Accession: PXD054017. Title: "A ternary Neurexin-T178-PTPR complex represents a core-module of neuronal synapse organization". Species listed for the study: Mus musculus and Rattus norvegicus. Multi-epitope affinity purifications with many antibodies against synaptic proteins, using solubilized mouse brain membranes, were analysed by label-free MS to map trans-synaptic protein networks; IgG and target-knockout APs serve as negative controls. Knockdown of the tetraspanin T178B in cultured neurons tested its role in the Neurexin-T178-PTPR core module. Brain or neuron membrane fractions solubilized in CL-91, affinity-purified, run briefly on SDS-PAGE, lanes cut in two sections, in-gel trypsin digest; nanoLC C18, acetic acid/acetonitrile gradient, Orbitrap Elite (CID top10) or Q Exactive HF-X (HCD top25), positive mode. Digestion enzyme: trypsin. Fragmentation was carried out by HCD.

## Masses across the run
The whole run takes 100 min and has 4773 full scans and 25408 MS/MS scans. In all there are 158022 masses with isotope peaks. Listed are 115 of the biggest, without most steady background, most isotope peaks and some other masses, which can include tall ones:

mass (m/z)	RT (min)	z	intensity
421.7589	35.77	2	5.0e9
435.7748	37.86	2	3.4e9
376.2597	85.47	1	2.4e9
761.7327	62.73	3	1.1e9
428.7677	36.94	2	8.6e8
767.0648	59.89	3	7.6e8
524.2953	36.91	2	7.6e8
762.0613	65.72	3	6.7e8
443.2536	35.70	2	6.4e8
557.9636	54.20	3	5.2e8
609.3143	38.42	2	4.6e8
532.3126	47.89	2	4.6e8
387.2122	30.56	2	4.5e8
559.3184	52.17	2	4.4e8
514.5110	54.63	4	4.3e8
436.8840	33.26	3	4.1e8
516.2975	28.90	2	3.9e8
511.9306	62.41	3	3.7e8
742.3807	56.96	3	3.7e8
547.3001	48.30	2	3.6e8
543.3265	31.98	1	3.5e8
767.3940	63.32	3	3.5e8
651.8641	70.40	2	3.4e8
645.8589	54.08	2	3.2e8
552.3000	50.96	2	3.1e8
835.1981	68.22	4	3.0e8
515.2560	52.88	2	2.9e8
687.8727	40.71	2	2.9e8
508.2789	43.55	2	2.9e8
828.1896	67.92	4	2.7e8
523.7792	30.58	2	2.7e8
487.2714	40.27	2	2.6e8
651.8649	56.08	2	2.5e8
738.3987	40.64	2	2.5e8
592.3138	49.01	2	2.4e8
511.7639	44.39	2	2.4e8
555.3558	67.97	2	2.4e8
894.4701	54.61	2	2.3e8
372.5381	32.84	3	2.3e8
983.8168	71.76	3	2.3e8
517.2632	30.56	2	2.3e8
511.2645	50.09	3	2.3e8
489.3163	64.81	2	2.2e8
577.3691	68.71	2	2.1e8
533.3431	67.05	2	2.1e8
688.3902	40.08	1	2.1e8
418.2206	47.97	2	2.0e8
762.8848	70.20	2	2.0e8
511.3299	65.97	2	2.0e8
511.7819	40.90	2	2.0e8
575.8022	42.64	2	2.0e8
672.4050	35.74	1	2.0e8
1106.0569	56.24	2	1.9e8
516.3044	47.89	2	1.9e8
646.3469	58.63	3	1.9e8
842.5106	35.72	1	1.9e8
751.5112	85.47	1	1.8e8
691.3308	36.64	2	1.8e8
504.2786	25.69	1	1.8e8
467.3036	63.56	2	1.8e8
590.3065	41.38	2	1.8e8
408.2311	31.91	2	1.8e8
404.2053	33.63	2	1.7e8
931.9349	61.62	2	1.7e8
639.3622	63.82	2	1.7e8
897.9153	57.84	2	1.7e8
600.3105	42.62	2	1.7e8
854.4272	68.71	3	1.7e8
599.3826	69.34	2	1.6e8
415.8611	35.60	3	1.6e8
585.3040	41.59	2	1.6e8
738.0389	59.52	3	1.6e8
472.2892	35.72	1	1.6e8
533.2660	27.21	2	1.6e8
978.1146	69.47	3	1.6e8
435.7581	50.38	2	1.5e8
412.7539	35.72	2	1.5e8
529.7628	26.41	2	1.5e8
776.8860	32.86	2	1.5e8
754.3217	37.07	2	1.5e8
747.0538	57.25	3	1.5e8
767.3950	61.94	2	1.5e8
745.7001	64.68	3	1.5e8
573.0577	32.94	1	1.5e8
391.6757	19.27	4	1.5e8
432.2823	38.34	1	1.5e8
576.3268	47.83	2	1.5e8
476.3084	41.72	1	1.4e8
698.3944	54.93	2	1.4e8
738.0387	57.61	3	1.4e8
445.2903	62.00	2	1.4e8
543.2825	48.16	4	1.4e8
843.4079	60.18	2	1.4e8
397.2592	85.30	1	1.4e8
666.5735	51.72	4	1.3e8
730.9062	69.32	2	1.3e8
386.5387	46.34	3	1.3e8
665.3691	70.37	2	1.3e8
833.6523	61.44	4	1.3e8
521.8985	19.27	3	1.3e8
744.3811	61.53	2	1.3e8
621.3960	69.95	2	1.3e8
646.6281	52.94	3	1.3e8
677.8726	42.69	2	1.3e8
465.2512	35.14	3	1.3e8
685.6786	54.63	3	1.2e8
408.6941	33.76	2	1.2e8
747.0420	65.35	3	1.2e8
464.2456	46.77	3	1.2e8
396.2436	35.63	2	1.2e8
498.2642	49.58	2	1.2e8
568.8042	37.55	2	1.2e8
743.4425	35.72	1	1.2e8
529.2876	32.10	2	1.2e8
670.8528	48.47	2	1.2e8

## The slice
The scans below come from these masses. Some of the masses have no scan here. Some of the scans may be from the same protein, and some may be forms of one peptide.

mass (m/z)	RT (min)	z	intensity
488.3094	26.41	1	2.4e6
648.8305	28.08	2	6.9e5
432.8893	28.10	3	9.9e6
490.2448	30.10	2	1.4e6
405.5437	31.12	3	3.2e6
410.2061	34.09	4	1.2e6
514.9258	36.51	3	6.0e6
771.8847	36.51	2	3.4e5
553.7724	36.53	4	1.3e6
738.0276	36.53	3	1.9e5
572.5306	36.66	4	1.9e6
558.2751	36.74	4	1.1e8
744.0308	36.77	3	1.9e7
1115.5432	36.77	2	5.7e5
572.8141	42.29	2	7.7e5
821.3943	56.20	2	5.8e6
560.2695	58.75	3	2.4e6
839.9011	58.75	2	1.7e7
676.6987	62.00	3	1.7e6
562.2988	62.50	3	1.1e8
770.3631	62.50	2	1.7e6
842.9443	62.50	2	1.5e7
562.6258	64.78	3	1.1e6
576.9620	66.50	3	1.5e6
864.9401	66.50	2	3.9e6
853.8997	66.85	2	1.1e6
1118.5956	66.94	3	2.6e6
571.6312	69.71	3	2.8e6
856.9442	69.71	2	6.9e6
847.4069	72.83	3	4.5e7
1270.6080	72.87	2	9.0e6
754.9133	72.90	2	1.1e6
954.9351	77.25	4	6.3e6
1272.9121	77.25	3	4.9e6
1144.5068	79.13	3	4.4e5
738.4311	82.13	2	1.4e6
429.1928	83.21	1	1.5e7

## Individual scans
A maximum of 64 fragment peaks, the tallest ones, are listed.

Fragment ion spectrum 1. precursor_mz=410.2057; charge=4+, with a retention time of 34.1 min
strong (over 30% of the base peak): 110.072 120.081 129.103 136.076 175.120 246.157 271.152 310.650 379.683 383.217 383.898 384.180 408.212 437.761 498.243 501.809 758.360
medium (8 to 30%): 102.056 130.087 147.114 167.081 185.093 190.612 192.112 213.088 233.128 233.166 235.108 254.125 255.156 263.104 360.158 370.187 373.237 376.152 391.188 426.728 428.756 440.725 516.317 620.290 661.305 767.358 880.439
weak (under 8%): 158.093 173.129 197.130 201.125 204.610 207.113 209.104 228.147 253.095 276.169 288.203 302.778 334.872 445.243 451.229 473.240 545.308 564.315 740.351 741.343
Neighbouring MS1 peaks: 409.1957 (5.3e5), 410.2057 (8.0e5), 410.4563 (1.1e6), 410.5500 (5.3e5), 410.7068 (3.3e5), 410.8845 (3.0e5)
First choice: NRHPDFLPYDHAR
Reliability: 0.99
Labelled peaks: immonium F 120.08, y3 383.22, y6 758.36, immonium H 110.07, b2 271.15, y1 175.12, b5++ 310.65, b3 408.21, b6++ 384.18, y4 498.24, immonium Y 136.08, y6++ 379.68, y2 246.16, internal PD 213.09, b7++ 440.73, y5 661.31, internal DF-CO 235.11, internal PDF 360.16, y3++ 192.11, b2-NH3 254.13, internal DF 263.10, b6 767.36, b5 620.29, internal PD-CO 185.09, b7 880.44, internal PYD 376.15, b3-NH3 391.19, y6-NH3 741.34, y6-H2O 740.35, internal HA 209.10, internal DH 253.10, y1-NH3 158.09, y2-H2O 228.15, b3++ 204.61, internal PDFL 473.24

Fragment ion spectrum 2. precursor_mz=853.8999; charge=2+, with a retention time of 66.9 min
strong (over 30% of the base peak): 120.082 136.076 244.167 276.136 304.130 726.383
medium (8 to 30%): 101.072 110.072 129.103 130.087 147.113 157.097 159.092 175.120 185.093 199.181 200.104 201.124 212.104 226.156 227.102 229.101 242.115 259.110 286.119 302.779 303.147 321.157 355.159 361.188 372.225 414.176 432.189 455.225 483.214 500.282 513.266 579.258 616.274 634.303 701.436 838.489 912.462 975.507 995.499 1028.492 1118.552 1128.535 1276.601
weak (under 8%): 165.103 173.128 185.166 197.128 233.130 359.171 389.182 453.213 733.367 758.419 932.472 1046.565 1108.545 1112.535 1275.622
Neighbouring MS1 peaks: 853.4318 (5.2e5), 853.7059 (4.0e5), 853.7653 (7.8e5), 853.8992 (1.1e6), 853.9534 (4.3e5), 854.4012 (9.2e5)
First choice: [Formyl]-QFQFTDWPEQGAPK
Reliability: 0.90
Labelled peaks: immonium F 120.08, y2 244.17, y7 726.38, b2 304.13, a2 276.14, b3-H2O 414.18, y8 912.46, y1-H2O 129.10, b3 432.19, b4 579.26, y1 147.11, immonium W 159.09, internal PE 227.10, immonium Q 101.07, b2-H2O 286.12, y10 1128.54, y4 372.23, y5 500.28, y1-NH3 130.09, y2-H2O 226.16

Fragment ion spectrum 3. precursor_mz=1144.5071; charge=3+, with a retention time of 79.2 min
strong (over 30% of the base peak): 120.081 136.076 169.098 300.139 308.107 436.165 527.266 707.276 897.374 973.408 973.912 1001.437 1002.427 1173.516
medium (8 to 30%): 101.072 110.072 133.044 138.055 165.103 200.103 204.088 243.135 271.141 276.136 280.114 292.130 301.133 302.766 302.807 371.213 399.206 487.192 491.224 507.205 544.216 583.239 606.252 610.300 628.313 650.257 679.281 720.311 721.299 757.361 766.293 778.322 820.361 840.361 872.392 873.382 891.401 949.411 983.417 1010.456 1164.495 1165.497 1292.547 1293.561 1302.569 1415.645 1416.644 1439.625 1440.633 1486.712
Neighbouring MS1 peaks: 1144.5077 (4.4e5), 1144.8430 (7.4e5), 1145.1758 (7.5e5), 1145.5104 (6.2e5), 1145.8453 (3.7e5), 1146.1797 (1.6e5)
First choice: PAMVQTEDEYQFC[Carbamidomethyl]FQAALEYLGSFDHYAT
Reliability: 0.99
Labelled peaks: immonium F 120.08, immonium Y 136.08, y8 897.37, b9 1001.44, b5 527.27, b3 300.14, internal FC[Carbamidomethyl] 308.11, y10 1173.52, b2 169.10, internal QFC[Carbamidomethyl] 436.17, b11 13C 1293.56, b7 757.36, internal QF 276.14, b4 399.21, y9 1010.46, b10 13C 1165.50, internal YQ 292.13, b10 1164.50, y4 491.22, b11 1292.55, immonium Q 101.07, b9-H2O 983.42, b8 872.39, y11 1302.57, internal LE 243.14, y12 13C 1416.64, immonium H 110.07, b12 13C 1440.63, internal FC[Carbamidomethyl]-CO 280.11, internal HY 301.13, internal QFC[Carbamidomethyl]F 583.24, internal C[Carbamidomethyl]FQA 507.21, y7 840.36, y13 1486.71, immonium C(cam) 133.04, y12 1415.65, a4 371.21, b12 1439.63, internal QAA 271.14, b6-H2O 610.30, internal SFDH 487.19, b6 628.31, internal QA 200.10, y5 606.25

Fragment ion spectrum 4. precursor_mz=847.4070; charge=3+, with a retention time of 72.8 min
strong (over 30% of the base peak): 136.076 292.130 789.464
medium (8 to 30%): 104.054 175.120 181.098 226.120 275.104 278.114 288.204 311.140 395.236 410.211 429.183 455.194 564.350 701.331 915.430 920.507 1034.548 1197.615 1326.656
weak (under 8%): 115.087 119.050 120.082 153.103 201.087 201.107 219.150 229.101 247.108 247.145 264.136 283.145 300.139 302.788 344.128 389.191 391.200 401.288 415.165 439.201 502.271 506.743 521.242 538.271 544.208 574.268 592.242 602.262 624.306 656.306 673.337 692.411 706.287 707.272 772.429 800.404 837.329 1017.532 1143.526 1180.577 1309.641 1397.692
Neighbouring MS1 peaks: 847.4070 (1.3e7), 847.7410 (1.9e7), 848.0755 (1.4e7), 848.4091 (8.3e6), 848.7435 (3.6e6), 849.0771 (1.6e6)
First choice: YQYFVVDPMAEYNMPQYILR
Reliability: 0.99
Labelled peaks: y6 789.46, immonium Y 136.08, b2 292.13, y8 1034.55, y7 920.51, y9 1197.62, internal YF 311.14, y1 175.12, b3 455.19, y6++ 395.24, y4 564.35, y2 288.20, b5 701.33, internal YFV 410.21, b7 915.43, internal YN 278.11, internal PMAE 429.18, y10 1326.66, immonium M 104.05, internal PQ 226.12, b2-NH3 275.10, internal PMA 300.14, internal PM 229.10, y3 401.29, y5 692.41, internal YF-CO 283.15, y11 1397.69, b4 602.26, internal DPM 344.13, b6 800.40, internal AE 201.09, internal PM-CO 201.11, internal DPMA 415.17, immonium F 120.08, a4 574.27, a5 673.34, y9-NH3 1180.58, internal PQYI 502.27, internal QYFV 538.27, internal PMAEYN 706.29, internal FV 247.15, internal QYF 439.20, b9 1143.53, internal FV-CO 219.15, y10-NH3 1309.64, internal PMAEY 592.24, a2 264.14

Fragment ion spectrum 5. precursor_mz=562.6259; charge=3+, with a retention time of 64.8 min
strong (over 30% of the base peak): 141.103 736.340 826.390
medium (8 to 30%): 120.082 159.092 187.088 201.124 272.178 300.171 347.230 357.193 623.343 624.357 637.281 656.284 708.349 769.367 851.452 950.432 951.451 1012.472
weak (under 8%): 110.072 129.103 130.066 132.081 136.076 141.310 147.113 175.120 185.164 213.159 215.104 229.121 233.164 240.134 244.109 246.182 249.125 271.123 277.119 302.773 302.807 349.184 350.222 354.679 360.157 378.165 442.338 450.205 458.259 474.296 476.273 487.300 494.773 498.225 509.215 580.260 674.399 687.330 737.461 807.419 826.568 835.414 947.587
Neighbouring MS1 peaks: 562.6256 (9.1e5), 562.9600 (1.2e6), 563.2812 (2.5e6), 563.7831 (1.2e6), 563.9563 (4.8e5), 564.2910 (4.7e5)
First choice: MRYEGVVDIFQ[Deamidated]TVK
Reliability: 0.99
Labelled peaks: b6 736.34, b5 637.28, a6 708.35, y5 623.34, y7 851.45, immonium F 120.08, y3 347.23, y1-H2O 129.10, y1 147.11, y4 476.27, internal FQ[Deamidated]T-H2O 360.16, y2 246.18, immonium Y 136.08, y4-H2O 458.26, b7 835.41, internal FQ[Deamidated]T 378.17, b2-NH3 271.12, b4 580.26, a7 807.42

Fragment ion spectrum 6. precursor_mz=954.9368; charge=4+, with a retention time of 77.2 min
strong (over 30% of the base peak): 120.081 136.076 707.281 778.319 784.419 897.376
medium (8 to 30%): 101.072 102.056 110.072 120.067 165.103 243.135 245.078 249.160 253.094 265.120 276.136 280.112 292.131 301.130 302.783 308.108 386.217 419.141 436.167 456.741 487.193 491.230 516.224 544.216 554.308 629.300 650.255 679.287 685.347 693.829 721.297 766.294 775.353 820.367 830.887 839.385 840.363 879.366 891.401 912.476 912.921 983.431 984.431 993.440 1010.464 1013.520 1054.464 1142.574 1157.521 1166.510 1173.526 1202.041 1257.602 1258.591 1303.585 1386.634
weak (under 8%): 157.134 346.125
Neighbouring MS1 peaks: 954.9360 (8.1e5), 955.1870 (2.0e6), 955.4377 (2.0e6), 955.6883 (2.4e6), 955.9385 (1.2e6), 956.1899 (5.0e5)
Compared with scan 3, this peptide measures about 385.22 Da heavier. Recurring here: scan 3's y4, y7, y8, y9 and y10. Moved by the same mass: scan 3's b2 to 554.31 (b5 here), b3 to 685.35 (b6 here), b4 to 784.42 (b7 here), b5 to 912.48 (b8 here), b6 to 1013.52 (b9 here).
First choice: TQRPAMVQTEDEYQFC[Carbamidomethyl]FQAALEYLGSFDHYAT
Reliability: 0.99
Labelled peaks: immonium Y 136.08, y8 897.38, immonium F 120.08, b7 784.42, b8 912.48, b6 685.35, b3 386.22, y1 120.07, internal QFC[Carbamidomethyl] 436.17, internal QF 276.14, y7 840.36, internal FC[Carbamidomethyl] 308.11, internal LE 243.14, y9 1010.46, immonium H 110.07, internal YQ 292.13, b12 1386.63, b11++ 629.30, y4 491.23, b12++ 693.83, immonium Q 101.07, y10 1173.53, y1-H2O 102.06, b16-NH3++ 984.43, y8-H2O 879.37, internal ED 245.08, internal HY 301.13, b13++ 775.35, b10 1142.57, internal FC[Carbamidomethyl]-CO 280.11, b14++ 839.39, b19-NH3++ 1157.52, b5 554.31, b14-NH3++ 830.89, b11 1257.60, b9 1013.52, b15++ 912.92, b8++ 456.74, internal DH 253.09, internal SFDH 487.19, internal TED 346.13

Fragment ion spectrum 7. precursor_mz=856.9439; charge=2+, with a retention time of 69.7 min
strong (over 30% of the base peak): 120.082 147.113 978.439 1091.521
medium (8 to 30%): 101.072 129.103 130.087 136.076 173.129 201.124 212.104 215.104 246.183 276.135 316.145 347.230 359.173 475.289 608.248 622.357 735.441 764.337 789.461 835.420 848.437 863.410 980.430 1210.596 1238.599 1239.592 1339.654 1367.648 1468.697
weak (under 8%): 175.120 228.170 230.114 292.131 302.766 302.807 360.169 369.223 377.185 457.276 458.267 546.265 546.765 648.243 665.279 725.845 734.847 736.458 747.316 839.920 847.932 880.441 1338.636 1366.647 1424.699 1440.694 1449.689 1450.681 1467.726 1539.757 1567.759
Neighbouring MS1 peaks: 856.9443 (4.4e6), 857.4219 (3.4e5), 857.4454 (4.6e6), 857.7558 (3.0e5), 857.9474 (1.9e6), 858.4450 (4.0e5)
Relative to scan 5, this peptide measures about 27.02 Da heavier. Shared peaks include that scan's y1, y2 and y3.
First choice: [Formyl]-MRYEGVVDIFQTVK
Reliability: 0.85
Labelled peaks: b8 978.44, immonium F 120.08, b9 1091.52, y1 147.11, b10 13C 1239.59, y1-H2O 129.10, y2 246.18, y3 347.23, y1-NH3 130.09, b6 764.34, b10 1238.60, internal QT-H2O 212.10, b7 863.41, internal FQT-H2O 359.17, immonium Y 136.08, internal FQ 276.14, immonium Q 101.07, internal VD 215.10, b11 13C 1367.65, b4 608.25, y6 735.44, b2 316.15, y5 622.36, internal TV 201.12, y4 475.29, a7 835.42, a10 1210.60, internal TV-CO 173.13, b11 1366.65, y4-NH3 458.27, b12-NH3 1450.68, parent-H2O++ 847.93, y4-H2O 457.28, b9++ 13C 546.77, b5-NH3 648.24, b9++ 546.27, b6-NH3 747.32, internal FQT 377.19, b12-NH3++ 725.85, b5 665.28, b12-H2O 1449.69, internal QT 230.11, y2-H2O 228.17

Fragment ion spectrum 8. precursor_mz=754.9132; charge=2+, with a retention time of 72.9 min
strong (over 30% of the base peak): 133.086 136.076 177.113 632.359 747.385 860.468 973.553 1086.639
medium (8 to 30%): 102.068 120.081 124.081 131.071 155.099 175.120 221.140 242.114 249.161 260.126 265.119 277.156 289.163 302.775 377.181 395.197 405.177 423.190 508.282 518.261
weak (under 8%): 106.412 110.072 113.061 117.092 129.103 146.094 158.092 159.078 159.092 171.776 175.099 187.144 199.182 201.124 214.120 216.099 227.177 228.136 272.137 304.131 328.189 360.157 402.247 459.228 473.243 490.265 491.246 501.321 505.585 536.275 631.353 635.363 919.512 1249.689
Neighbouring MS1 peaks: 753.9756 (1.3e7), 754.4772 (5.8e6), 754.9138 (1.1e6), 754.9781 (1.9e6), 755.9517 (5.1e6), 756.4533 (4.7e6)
First choice: TGTYILIDMVLNR
Reliability: 0.99
Labelled peaks: y8 973.55, y7 860.47, y6 747.39, y5 632.36, y9 1086.64, immonium Y 136.08, b3 260.13, b3-H2O 242.11, b4-H2O 405.18, y1 175.12, b4 423.19, a5 508.28, b5-H2O 518.26, internal TY 265.12, internal YI-CO 249.16, internal YI 277.16, y2 289.16, a4 395.20, internal LIDM 473.24, y3 402.25, b6-H2O 631.35, b2 159.08, internal IL 227.18, y2-NH3 272.14, y4 501.32, b5 536.28, internal IDMV 459.23, internal LN 228.14, internal IL-CO 199.18, y1-NH3 158.09

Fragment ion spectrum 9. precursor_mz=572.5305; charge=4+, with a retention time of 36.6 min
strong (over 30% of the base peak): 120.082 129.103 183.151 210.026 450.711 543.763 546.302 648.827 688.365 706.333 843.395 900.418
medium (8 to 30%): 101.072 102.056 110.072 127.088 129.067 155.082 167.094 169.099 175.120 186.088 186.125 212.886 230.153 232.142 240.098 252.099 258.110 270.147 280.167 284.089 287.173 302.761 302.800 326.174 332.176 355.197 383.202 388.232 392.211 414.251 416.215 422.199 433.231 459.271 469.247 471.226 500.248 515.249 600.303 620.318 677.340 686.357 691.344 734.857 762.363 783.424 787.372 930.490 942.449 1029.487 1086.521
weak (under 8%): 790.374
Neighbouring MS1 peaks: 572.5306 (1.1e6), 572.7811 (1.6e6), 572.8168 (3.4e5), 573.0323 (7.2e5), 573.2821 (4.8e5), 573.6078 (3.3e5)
First choice: TKEQFGQDGPISVH[Carbamidomethyl]C[Carbamidomethyl]SAGVGR
Reliability: 0.70
Labelled peaks: immonium F 120.08, y7 706.33, y10++ 543.76, y8++ 450.71, y8 900.42, y12++ 648.83, y6 546.30, y1 175.12, y13++ 677.34, internal GQ 186.09, y19++ 1029.49, internal GP 155.08, y14++ 734.86, y11++ 600.30, immonium H 110.07, immonium Q 101.07, y10 1086.52, internal AG 129.07, internal EQ 258.11, y4 388.23, b6 691.34, immonium E 102.06, b2 230.15, y2 232.14, internal GP-CO 127.09, y5 459.27, y9++ 500.25, b4-H2O 469.25, internal GPIS 355.20, internal EQ-H2O 240.10, y15-NH3++ 790.37

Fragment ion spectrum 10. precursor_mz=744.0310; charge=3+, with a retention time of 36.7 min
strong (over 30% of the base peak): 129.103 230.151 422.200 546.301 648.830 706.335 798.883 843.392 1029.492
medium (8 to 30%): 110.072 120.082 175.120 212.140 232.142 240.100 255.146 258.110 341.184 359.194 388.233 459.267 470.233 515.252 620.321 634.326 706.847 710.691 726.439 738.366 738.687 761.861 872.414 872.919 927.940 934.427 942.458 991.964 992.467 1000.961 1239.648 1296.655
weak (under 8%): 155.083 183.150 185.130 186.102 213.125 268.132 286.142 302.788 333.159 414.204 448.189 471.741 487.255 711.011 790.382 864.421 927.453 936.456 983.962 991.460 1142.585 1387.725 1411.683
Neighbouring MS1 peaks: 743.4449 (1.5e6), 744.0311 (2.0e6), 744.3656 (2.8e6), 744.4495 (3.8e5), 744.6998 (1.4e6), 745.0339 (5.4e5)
First choice: TKEQFGQDGPISVHC[Carbamidomethyl]SAGVGR
Reliability: 0.99
Labelled peaks: y7 706.34, y8 843.39, y13++ 648.83, y10 1029.49, b2 230.15, y8++ 422.20, y6 546.30, y16++ 798.88, y17++ 13C 872.92, b3 359.19, immonium H 110.07, y9 942.46, y18-NH3++ 927.94, y19++ 1000.96, y2 232.14, y17++ 872.41, y10++ 515.25, y4 388.23, y13 1296.66, y19-NH3++ 992.47, b8 934.43, b3-H2O 341.18, internal EQ 258.11, y12++ 620.32, y5 459.27, y15-NH3++ 761.86, y19-H2O++ 991.96, b2-H2O 212.14, y1 175.12, immonium F 120.08, parent-NH3+++ 738.37, internal EQ-H2O 240.10, y12 1239.65, b5 634.33, b4-NH3 470.23, b9 991.46, b4 487.26, y16-NH3++ 790.38, y18++ 936.46, y14 1411.68, internal FGQD 448.19, internal QFG 333.16, y18-H2O++ 927.45, b2-NH3 213.13, internal GP 155.08, y4-NH3++ 186.10, y11 1142.59, y9++ 471.74

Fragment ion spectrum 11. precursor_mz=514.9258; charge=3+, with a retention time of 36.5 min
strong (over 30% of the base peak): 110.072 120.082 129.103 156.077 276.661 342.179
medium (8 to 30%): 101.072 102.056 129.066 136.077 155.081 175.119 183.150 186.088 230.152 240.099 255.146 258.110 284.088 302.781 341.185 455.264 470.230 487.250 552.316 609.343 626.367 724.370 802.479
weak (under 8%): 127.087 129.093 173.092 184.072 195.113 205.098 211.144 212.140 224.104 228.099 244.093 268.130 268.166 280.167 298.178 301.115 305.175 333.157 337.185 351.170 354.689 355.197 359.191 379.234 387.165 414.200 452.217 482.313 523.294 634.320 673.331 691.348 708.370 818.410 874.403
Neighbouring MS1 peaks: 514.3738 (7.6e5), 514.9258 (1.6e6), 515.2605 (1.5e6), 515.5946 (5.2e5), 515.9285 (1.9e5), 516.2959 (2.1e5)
Compared with scan 10, the neutral mass is about 687.32 Da lighter. The peaks in common include that scan's b2, b3, b4 and b5. Moved by the same mass, divided by the ion's charge: scan 10's y8 to 156.08 (y1 here), y9 to 255.15 (y2 here), y10 to 342.18 (y3 here), y11 to 455.26 (y4 here), y12++ to 276.66 (y5++ here).
First choice: TKEQFGQDGPISVH
Reliability: 0.99
Labelled peaks: y1 156.08, immonium F 120.08, y3 342.18, y5++ 276.66, immonium H 110.07, y5 552.32, y6 609.34, y2 255.15, y4 455.26, b2 230.15, y7 724.37, internal PI-CO 183.15, internal EQ 258.11, immonium Q 101.07, internal GQ 186.09, internal EQ-H2O 240.10, b4-NH3 470.23, b3-H2O 341.19, b4 487.25, immonium E 102.06, internal GP 155.08, internal GP-CO 127.09, internal PIS-H2O 280.17, internal PIS 298.18, internal QFG 333.16, b5 634.32, internal GQD 301.12, b3 359.19, y6++ 305.18, internal PI 211.14, b2-H2O 212.14, internal FG 205.10, internal GPIS 355.20, b6-H2O 673.33, internal GPI 268.17, b6 691.35, internal QD 244.09

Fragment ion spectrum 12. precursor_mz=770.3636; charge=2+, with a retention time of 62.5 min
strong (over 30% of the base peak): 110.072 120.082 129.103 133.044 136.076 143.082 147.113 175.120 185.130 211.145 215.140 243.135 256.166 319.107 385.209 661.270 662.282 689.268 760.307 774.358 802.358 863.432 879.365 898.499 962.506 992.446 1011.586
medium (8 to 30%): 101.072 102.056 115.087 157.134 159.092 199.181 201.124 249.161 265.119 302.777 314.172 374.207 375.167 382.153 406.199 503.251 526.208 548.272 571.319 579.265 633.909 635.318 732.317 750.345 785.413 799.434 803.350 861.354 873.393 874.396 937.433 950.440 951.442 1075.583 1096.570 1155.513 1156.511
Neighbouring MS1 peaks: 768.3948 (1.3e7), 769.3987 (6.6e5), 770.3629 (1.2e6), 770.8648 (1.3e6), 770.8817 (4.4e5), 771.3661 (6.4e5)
First choice: AALEYLGSFDHYAT[Dehydrated]
Reliability: 0.20
Other candidates: AALEYLGSFD[Dehydrated]HYAT (0.10); AALEYLGS[Dehydrated]FDHYAT (0.05)
Labelled peaks for the first candidate: y8 879.37, b3 256.17, immonium F 120.08, immonium Y 136.08, y9 992.45, b4 385.21, b2 143.08, immonium H 110.07, y8-H2O 861.35, y10 13C 1156.51, internal LEY 406.20, b5 548.27, y10 1155.51, internal ALE 314.17, a2 115.09, y1 102.06

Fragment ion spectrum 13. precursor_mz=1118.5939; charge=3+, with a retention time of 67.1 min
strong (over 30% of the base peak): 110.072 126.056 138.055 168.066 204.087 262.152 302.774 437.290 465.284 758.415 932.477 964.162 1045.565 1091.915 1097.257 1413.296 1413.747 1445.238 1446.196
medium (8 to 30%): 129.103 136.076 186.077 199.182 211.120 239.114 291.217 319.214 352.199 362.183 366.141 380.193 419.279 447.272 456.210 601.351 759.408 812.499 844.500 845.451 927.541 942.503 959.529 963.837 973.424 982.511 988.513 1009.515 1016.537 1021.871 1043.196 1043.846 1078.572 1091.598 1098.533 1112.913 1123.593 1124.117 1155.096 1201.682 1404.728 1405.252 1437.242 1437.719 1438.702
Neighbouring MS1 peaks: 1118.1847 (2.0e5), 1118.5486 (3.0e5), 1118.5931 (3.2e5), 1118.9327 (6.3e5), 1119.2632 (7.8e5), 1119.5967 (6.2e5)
First choice: unassigned

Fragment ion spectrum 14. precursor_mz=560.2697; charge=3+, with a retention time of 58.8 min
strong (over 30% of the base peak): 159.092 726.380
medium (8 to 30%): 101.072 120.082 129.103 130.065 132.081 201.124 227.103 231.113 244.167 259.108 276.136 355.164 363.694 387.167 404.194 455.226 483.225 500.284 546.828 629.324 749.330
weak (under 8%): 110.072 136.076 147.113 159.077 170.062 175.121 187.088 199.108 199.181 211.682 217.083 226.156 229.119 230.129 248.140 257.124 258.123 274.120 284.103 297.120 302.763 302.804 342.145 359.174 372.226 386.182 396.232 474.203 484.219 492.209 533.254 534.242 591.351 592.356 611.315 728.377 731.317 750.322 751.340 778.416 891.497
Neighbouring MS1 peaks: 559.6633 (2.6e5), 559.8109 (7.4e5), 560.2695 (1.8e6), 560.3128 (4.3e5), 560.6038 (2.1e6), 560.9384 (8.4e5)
Against scan 2, this peptide measures about 28.00 Da lighter. Recurring here: scan 2's y1, y2, y4, y5 and y7. Moved by the same mass: scan 2's b2 to 276.14, b3 to 404.19.
First choice: QFQFTDWPEQGAPK
Reliability: 0.99
Labelled peaks: immonium W 159.09, y7 726.38, y2 244.17, y7++ 363.69, b3-NH3 387.17, immonium F 120.08, y6 629.32, a1 101.07, b2 276.14, y1-H2O 129.10, internal PEQGA 483.23, b6-H2O 749.33, internal PEQ 355.16, b2-NH3 259.11, y5 500.28, internal PE 227.10, b3 404.19, y1 147.11, internal PE-CO 199.11, y4 372.23, a2 248.14, b3-H2O 386.18, y2-H2O 226.16, b2-H2O 258.12, y6-H2O 611.32, b4-NH3 534.24, internal TD 217.08, internal QGA 257.12, internal QFTD 492.21, b4-H2O 533.25

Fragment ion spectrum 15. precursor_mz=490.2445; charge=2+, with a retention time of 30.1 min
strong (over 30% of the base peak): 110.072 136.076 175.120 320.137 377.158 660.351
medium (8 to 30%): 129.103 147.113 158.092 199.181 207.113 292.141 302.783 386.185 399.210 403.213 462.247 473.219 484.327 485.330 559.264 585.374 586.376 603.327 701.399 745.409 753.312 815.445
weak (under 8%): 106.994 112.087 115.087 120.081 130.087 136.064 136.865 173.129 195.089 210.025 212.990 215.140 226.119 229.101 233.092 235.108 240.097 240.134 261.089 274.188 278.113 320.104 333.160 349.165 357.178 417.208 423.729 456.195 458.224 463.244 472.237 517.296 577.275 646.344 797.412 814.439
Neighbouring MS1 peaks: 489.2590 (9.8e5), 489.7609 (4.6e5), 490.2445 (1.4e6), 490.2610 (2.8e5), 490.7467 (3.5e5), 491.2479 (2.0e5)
First choice: [Gln->pyro-Glu]-QAHGISPMR
Reliability: 0.99
Labelled peaks: y6 660.35, immonium H 110.07, y1 175.12, b4 377.16, b3 320.14, a3 292.14, y7++ 399.21, y5 603.33, y3 403.21, y3-NH3 386.19, b5-NH3 473.22, y1-NH3 158.09, b6-H2O 559.26, b6 577.28, immonium R-NH3 112.09, y7 797.41, internal PM 229.10, a4 349.17, internal HG 195.09, b5-H2O 472.24

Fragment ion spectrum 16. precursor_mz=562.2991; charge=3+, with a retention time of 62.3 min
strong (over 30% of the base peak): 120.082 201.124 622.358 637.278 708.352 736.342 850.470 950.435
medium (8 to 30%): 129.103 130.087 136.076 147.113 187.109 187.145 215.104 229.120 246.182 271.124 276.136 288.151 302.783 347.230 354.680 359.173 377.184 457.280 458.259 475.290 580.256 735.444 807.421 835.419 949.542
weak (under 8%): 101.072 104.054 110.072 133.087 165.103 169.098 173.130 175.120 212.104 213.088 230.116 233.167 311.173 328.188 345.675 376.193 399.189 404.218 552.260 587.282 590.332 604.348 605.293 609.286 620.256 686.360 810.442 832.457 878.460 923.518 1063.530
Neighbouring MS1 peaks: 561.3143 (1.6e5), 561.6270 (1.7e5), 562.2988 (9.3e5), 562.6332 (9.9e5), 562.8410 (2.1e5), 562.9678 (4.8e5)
Relative to scan 5, the neutral mass is about 0.98 Da lighter. Shared peaks include scan 5's b4, b5, b6, b7, y1, y2 and y3. Moved by the same mass: that scan's y4 to 475.29, y5 to 622.36, y7 to 850.47.
First choice: MRYEGVVDIFQTVK
Reliability: 0.99
Labelled peaks: b6 736.34, a6 708.35, b5 637.28, y5 622.36, y7 850.47, immonium F 120.08, b8 950.44, internal TV 201.12, y3 347.23, internal FQ 276.14, y6 735.44, y1 147.11, y1-H2O 129.10, b4 580.26, y4 475.29, internal FQT-H2O 359.17, internal VD 215.10, y4-NH3 458.26, immonium Y 136.08, a7 807.42, internal FQT 377.18, b2-NH3 271.12, b7 835.42, y1-NH3 130.09, y8 949.54, y2 246.18, internal DI 229.12, internal VD-CO 187.11, y4-H2O 457.28, b2 288.15, internal QT-H2O 212.10, y5-H2O 604.35, a5 609.29, internal QT 230.12, y7-H2O 832.46, internal TV-CO 173.13, a4 552.26, b5-NH3 620.26, immonium M 104.05, internal VDI 328.19, immonium Q 101.07, b9 1063.53

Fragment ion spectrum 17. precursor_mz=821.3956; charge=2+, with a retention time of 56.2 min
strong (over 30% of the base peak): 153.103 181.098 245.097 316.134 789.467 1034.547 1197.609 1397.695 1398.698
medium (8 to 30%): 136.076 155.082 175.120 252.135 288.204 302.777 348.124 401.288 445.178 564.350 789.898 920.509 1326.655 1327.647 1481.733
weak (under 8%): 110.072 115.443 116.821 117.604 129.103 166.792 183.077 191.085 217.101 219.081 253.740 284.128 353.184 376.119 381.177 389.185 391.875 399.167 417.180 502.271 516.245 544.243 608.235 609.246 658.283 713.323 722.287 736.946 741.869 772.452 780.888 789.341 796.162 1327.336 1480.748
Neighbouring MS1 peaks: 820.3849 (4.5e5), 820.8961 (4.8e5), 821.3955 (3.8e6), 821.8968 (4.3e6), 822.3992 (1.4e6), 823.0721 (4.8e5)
Compared with scan 4, this peptide measures about 898.42 Da lighter. Shared peaks include scan 4's y3, y4, y6, y7, y8, y9, y10 and y11. Moved by the same mass: that scan's b9 to 245.10 (b2 here).
First choice: PM[Oxidation]AEYNMPQYILR
Reliability: 0.90
Other candidates: P[Oxidation]MAEYNMPQYILR (0.05)
Labelled peaks for the first candidate: y6 789.47, b2 245.10, y11 13C 1398.70, y8 1034.55, y9 1197.61, y11 1397.70, b2-CH4SO 181.10, b3 316.13, y7 920.51, b4 445.18, y1 175.12, y10 13C 1327.65, y10 1326.66, y2 288.20, y4 564.35, b3-CH4SO 252.14, y3 401.29, immonium Y 136.08, internal M[Oxidation]AE 348.12, b6-CH4SO 658.28, b4-CH4SO 381.18, internal M[Oxidation]A-CO 191.09, internal M[Oxidation]A 219.08, internal PQYI 502.27, a2 217.10, b5-CH4SO 544.24, a4 417.18, b5 608.24, internal PQY 389.19, b6 722.29

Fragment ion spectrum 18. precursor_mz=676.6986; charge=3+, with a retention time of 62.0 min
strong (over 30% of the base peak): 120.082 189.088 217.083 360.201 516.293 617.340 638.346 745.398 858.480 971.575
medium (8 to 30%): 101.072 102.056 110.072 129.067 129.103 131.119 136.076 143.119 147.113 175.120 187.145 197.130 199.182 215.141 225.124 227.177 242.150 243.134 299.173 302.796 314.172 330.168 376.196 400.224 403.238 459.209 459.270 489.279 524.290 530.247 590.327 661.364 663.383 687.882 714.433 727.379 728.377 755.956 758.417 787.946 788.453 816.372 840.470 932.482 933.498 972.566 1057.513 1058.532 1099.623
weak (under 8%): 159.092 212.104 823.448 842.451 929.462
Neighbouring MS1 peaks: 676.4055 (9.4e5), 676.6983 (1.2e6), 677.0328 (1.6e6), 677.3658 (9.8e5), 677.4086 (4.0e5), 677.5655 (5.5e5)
First choice: SELEAQTGLQILQTGVGQR
Reliability: 0.99
Labelled peaks: y7 745.40, y6 617.34, y8 858.48, y5 516.29, b2 217.08, y9 971.58, a2 189.09, y3 360.20, y1 175.12, y7-NH3 728.38, immonium Q 101.07, internal LQ 242.15, internal IL-CO 199.18, internal EL 243.13, b3 330.17, y7-H2O 727.38, internal EL-CO 215.14, b8 816.37, immonium E 102.06, y8-H2O 840.47, b4 459.21, y10 1099.62, b10 1057.51, y4 459.27, internal GLQ 299.17, internal QTGL 400.22, internal EL-H2O 225.12, internal IL 227.18, b5 530.25, internal LEA 314.17, b9 929.46

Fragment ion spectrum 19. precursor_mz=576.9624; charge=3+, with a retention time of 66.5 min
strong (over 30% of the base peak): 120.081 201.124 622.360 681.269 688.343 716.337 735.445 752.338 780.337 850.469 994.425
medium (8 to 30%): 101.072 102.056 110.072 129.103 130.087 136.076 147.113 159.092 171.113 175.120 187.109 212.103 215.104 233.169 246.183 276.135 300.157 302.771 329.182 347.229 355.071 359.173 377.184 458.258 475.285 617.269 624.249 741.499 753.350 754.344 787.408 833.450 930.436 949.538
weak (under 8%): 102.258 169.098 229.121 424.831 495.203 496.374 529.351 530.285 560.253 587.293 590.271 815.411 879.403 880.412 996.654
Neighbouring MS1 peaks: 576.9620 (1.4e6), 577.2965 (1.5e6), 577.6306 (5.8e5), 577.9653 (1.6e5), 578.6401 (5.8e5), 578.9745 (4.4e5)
Against scan 7, the neutral mass is about 15.99 Da heavier. Shared peaks include scan 7's y1, y2, y3, y4, y5 and y6. Shifted by that mass: that scan's b4 to 624.25, b5 to 681.27, b6 to 780.34, b7 to 879.40, b8 to 994.43.
First choice: [Formyl]-M[Oxidation]RYEGVVDIFQTVK
Reliability: 0.85
Labelled peaks: b5 681.27, b6 780.34, y5 622.36, y7 850.47, immonium F 120.08, a6 752.34, y6 735.45, b6-CH4SO 716.34, internal TV 201.12, b8 994.43, y1-H2O 129.10, b8-CH4SO 930.44, y3 347.23, y1 147.11, b5-CH4SO 617.27, y4 475.29, y8 949.54, internal FQ 276.14, internal VD 215.10, internal FQT-H2O 359.17, b4 624.25, y1-NH3 130.09, internal FQT 377.18, y4-NH3 458.26, y2 246.18, immonium E 102.06, immonium Q 101.07, y7-NH3 833.45, immonium Y 136.08, internal VD-CO 187.11, internal QTV 329.18, internal DI 229.12, b7-CH4SO 815.41, b7 879.40, b3 495.20

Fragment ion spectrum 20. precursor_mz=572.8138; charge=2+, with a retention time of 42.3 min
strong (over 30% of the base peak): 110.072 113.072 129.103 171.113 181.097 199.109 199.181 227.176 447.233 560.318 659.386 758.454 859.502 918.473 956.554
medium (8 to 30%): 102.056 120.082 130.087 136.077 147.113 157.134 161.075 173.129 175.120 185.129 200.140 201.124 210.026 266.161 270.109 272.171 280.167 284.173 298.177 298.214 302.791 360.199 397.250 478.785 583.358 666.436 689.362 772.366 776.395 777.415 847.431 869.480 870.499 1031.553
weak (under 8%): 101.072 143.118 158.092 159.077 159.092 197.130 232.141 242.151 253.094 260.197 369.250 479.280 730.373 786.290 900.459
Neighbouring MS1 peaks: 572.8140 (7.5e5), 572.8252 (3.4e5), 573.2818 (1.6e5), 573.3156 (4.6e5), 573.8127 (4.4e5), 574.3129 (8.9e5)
First choice: GMPTVVISQGR
Reliability: 0.99
Labelled peaks: y6 659.39, y7 758.45, y5 560.32, y8 859.50, y9 956.55, y4 447.23, y1 175.12, internal PTV-H2O 280.17, internal PTV 298.18, y9++ 478.79, a2 161.08, y3 360.20, immonium Q 101.07, y1-NH3 158.09, y2 232.14

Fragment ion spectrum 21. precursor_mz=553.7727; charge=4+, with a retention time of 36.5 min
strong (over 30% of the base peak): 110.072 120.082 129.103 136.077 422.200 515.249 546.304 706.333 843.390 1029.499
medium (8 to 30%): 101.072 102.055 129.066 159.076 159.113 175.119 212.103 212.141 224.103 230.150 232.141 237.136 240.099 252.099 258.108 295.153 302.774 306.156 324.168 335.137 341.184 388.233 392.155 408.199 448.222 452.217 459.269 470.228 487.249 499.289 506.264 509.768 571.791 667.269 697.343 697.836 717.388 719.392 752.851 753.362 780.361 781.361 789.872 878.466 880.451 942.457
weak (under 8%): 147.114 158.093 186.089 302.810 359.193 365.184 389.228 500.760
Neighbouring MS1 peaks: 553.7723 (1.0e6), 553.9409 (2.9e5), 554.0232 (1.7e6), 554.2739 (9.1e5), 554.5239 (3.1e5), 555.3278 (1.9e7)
Compared with scan 10, this peptide measures about 18.01 Da lighter. Shared peaks include scan 10's y5, y6, y7, y8, y8++, y9, y10 and y10++. Shifted by that mass, divided by the ion's charge: scan 10's y16++ to 789.87.
First choice: TKEQFGQD[Dehydrated]GPISVHC[Carbamidomethyl]SAGVGR
Reliability: 0.85
Labelled peaks: immonium F 120.08, y8++ 422.20, y7 706.33, y8 843.39, immonium H 110.07, y10++ 515.25, y6 546.30, y10 1029.50, y14++ 697.34, y1 175.12, y4 388.23, internal AG 129.07, y16++ 789.87, immonium E 102.06, internal SVH 324.17, y2 232.14, y11++ 571.79, b2 230.15, y5 459.27, y15-NH3++ 752.85, internal D[Dehydrated]GP 252.10, y9 942.46, immonium Q 101.07, b4 487.25, b4-NH3 470.23, internal EQ 258.11, y16-NH3++ 781.36, internal EQ-H2O 240.10, internal SVH-H2O 306.16, b3-H2O 341.18, b2-H2O 212.14, internal SA 159.08, internal VH 237.14, y1-NH3 158.09, b3 359.19, internal GQ 186.09, internal D[Dehydrated]GPI 365.18

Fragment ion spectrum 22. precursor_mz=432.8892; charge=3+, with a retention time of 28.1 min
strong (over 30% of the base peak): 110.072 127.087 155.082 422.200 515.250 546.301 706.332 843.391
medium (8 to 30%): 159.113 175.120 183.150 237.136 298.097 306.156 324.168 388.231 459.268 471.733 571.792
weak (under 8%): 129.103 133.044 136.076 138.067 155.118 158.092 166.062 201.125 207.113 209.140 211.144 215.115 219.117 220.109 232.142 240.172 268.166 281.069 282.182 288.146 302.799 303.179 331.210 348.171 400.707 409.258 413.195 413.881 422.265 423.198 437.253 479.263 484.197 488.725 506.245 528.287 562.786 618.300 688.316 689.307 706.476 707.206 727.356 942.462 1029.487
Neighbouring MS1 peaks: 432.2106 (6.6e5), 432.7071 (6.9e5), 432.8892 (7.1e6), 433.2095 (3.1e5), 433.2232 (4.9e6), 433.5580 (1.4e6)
Relative to scan 10, this peptide measures about 933.43 Da lighter. Recurring here: that scan's y6, y7, y8, y8++, y9, y9++, y10 and y10++.
First choice: GPISVHC[Carbamidomethyl]SAGVGR
Reliability: 0.99
Labelled peaks: y8++ 422.20, y7 706.33, a2 127.09, b2 155.08, immonium H 110.07, y6 546.30, y8 843.39, y10++ 515.25, y11++ 571.79, y4 388.23, y5 459.27, internal SVH 324.17, internal HC[Carbamidomethyl] 298.10, internal PI-CO 183.15, internal SVH-H2O 306.16, y1 175.12, internal VH 237.14, y9++ 471.73, y2 232.14, immonium C(cam) 133.04, y8-H2O++ 413.20, y1-NH3 158.09, y7-NH3 689.31, internal IS 201.13, a3 240.17, y12+++ 413.88, internal ISVH 437.25, y10-H2O++ 506.25, y2-NH3 215.12, y9 942.46, b3 268.17, y11-H2O++ 562.79, y7-H2O 688.32, internal PI 211.14, y10 1029.49, y3 331.21, internal SVHC[Carbamidomethyl] 484.20, y6-H2O 528.29, internal VH-CO 209.14

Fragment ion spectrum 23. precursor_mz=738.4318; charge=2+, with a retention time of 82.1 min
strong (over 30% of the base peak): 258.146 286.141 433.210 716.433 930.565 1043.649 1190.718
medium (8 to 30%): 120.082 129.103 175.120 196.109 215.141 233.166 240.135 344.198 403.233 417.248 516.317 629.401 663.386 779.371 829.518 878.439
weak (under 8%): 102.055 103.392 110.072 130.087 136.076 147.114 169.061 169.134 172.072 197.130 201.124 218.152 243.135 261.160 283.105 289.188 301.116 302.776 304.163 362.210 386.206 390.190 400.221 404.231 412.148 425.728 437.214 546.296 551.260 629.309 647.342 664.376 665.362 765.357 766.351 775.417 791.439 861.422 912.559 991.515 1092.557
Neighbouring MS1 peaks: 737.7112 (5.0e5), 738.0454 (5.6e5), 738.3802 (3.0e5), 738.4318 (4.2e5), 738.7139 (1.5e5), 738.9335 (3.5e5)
First choice: [Formyl]-TGVFITLSIVLER
Reliability: 0.90
Labelled peaks: b3 286.14, y8 930.57, b4 433.21, a3 258.15, y6 716.43, y9 1043.65, y10 1190.72, y7 829.52, y4 516.32, immonium F 120.08, y1 175.12, internal FI-CO 233.17, internal FIT-H2O 344.20, y5 629.40, y3 417.25, internal IT 215.14, a1 102.06, b6 647.34, b5 546.30, internal LE 243.14, internal FIT 362.21, y2 304.16, internal FI 261.16, b2-H2O 169.06, internal IT-H2O 197.13, internal LS 201.12, y8-H2O 912.56, y3-NH3 400.22

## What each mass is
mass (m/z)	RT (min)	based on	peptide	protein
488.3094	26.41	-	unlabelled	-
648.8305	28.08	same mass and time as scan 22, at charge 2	GPISVHC[Carbamidomethyl]SAGVGR	Ptprs (or a close relative)
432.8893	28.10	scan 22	GPISVHC[Carbamidomethyl]SAGVGR	Ptprs (or a close relative)
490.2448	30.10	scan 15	[Gln->pyro-Glu]-QAHGISPMR	Ptprn
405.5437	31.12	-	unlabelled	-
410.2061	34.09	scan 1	NRHPDFLPYDHAR	Ptprn
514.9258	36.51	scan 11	TKEQFGQDGPISVH	Ptprs (or a close relative)
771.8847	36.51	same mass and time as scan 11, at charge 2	TKEQFGQDGPISVH	Ptprs (or a close relative)
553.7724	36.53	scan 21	TKEQFGQD[Dehydrated]GPISVHC[Carbamidomethyl]SAGVGR	Ptprs (or a close relative)
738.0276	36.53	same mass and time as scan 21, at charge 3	TKEQFGQD[Dehydrated]GPISVHC[Carbamidomethyl]SAGVGR	Ptprs (or a close relative)
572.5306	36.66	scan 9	TKEQFGQDGPISVH[Carbamidomethyl]C[Carbamidomethyl]SAGVGR (uncertain)	Ptprs (or a close relative), if the peptide is right
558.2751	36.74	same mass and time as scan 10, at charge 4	TKEQFGQDGPISVHC[Carbamidomethyl]SAGVGR	Ptprs (or a close relative)
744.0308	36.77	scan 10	TKEQFGQDGPISVHC[Carbamidomethyl]SAGVGR	Ptprs (or a close relative)
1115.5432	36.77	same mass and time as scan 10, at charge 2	TKEQFGQDGPISVHC[Carbamidomethyl]SAGVGR	Ptprs (or a close relative)
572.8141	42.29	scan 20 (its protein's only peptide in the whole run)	GMPTVVISQGR	Dpysl4 (rests on one peptide)
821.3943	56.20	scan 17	PM[Oxidation]AEYNMPQYILR (site uncertain)	Ptprs (or a close relative)
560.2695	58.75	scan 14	QFQFTDWPEQGAPK	Ptprs
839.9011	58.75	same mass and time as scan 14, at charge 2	QFQFTDWPEQGAPK	Ptprs
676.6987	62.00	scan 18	SELEAQTGLQILQTGVGQR	Ptprn
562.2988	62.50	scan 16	MRYEGVVDIFQTVK	Ptprs (or a close relative)
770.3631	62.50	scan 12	AALEYLGSFDHYAT[Dehydrated] (only a guess)	Ptprs (or a close relative), if the peptide is right
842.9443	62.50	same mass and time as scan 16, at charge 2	MRYEGVVDIFQTVK	Ptprs (or a close relative)
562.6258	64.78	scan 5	MRYEGVVDIFQ[Deamidated]TVK	Ptprs (or a close relative)
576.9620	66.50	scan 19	[Formyl]-M[Oxidation]RYEGVVDIFQTVK	Ptprs (or a close relative)
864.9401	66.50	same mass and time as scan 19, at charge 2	[Formyl]-M[Oxidation]RYEGVVDIFQTVK	Ptprs (or a close relative)
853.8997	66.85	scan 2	[Formyl]-QFQFTDWPEQGAPK	Ptprs
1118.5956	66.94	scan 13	unlabelled	-
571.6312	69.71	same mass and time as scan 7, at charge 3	[Formyl]-MRYEGVVDIFQTVK	Ptprs (or a close relative)
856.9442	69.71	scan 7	[Formyl]-MRYEGVVDIFQTVK	Ptprs (or a close relative)
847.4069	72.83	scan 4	YQYFVVDPMAEYNMPQYILR	Ptprs (or a close relative)
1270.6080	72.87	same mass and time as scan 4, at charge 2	YQYFVVDPMAEYNMPQYILR	Ptprs (or a close relative)
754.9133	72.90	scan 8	TGTYILIDMVLNR	Ptprn
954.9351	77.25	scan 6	TQRPAMVQTEDEYQFC[Carbamidomethyl]FQAALEYLGSFDHYAT	Ptprs
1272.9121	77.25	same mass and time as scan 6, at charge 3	TQRPAMVQTEDEYQFC[Carbamidomethyl]FQAALEYLGSFDHYAT	Ptprs
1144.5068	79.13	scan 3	PAMVQTEDEYQFC[Carbamidomethyl]FQAALEYLGSFDHYAT	Ptprs
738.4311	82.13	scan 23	[Formyl]-TGVFITLSIVLER	Ptprs (or a close relative)
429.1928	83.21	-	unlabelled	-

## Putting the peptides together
- Scans 1, 8, 15 and 18: 4 peptides of Receptor-type tyrosine-protein phosphatase-like N (Ptprn, Q63259, Rattus norvegicus). These scans cover residues 543-561, 571-579, 742-754 and 920-932 of its 983 residues.
- Scans 2, 3, 4, 5, 6, 7, 10, 11, 14, 16, 17, 19, 21, 22 and 23: 10 peptides of Receptor-type tyrosine-protein phosphatase S (Ptprs, Q64605, Rattus norvegicus). These scans cover residues 1761-1780, 1797-1810, 1825-1872 and 1876-1907 of its 1907 residues. 7 of the peptides could also come from a close relative. Scans 9 and 12 may belong here too.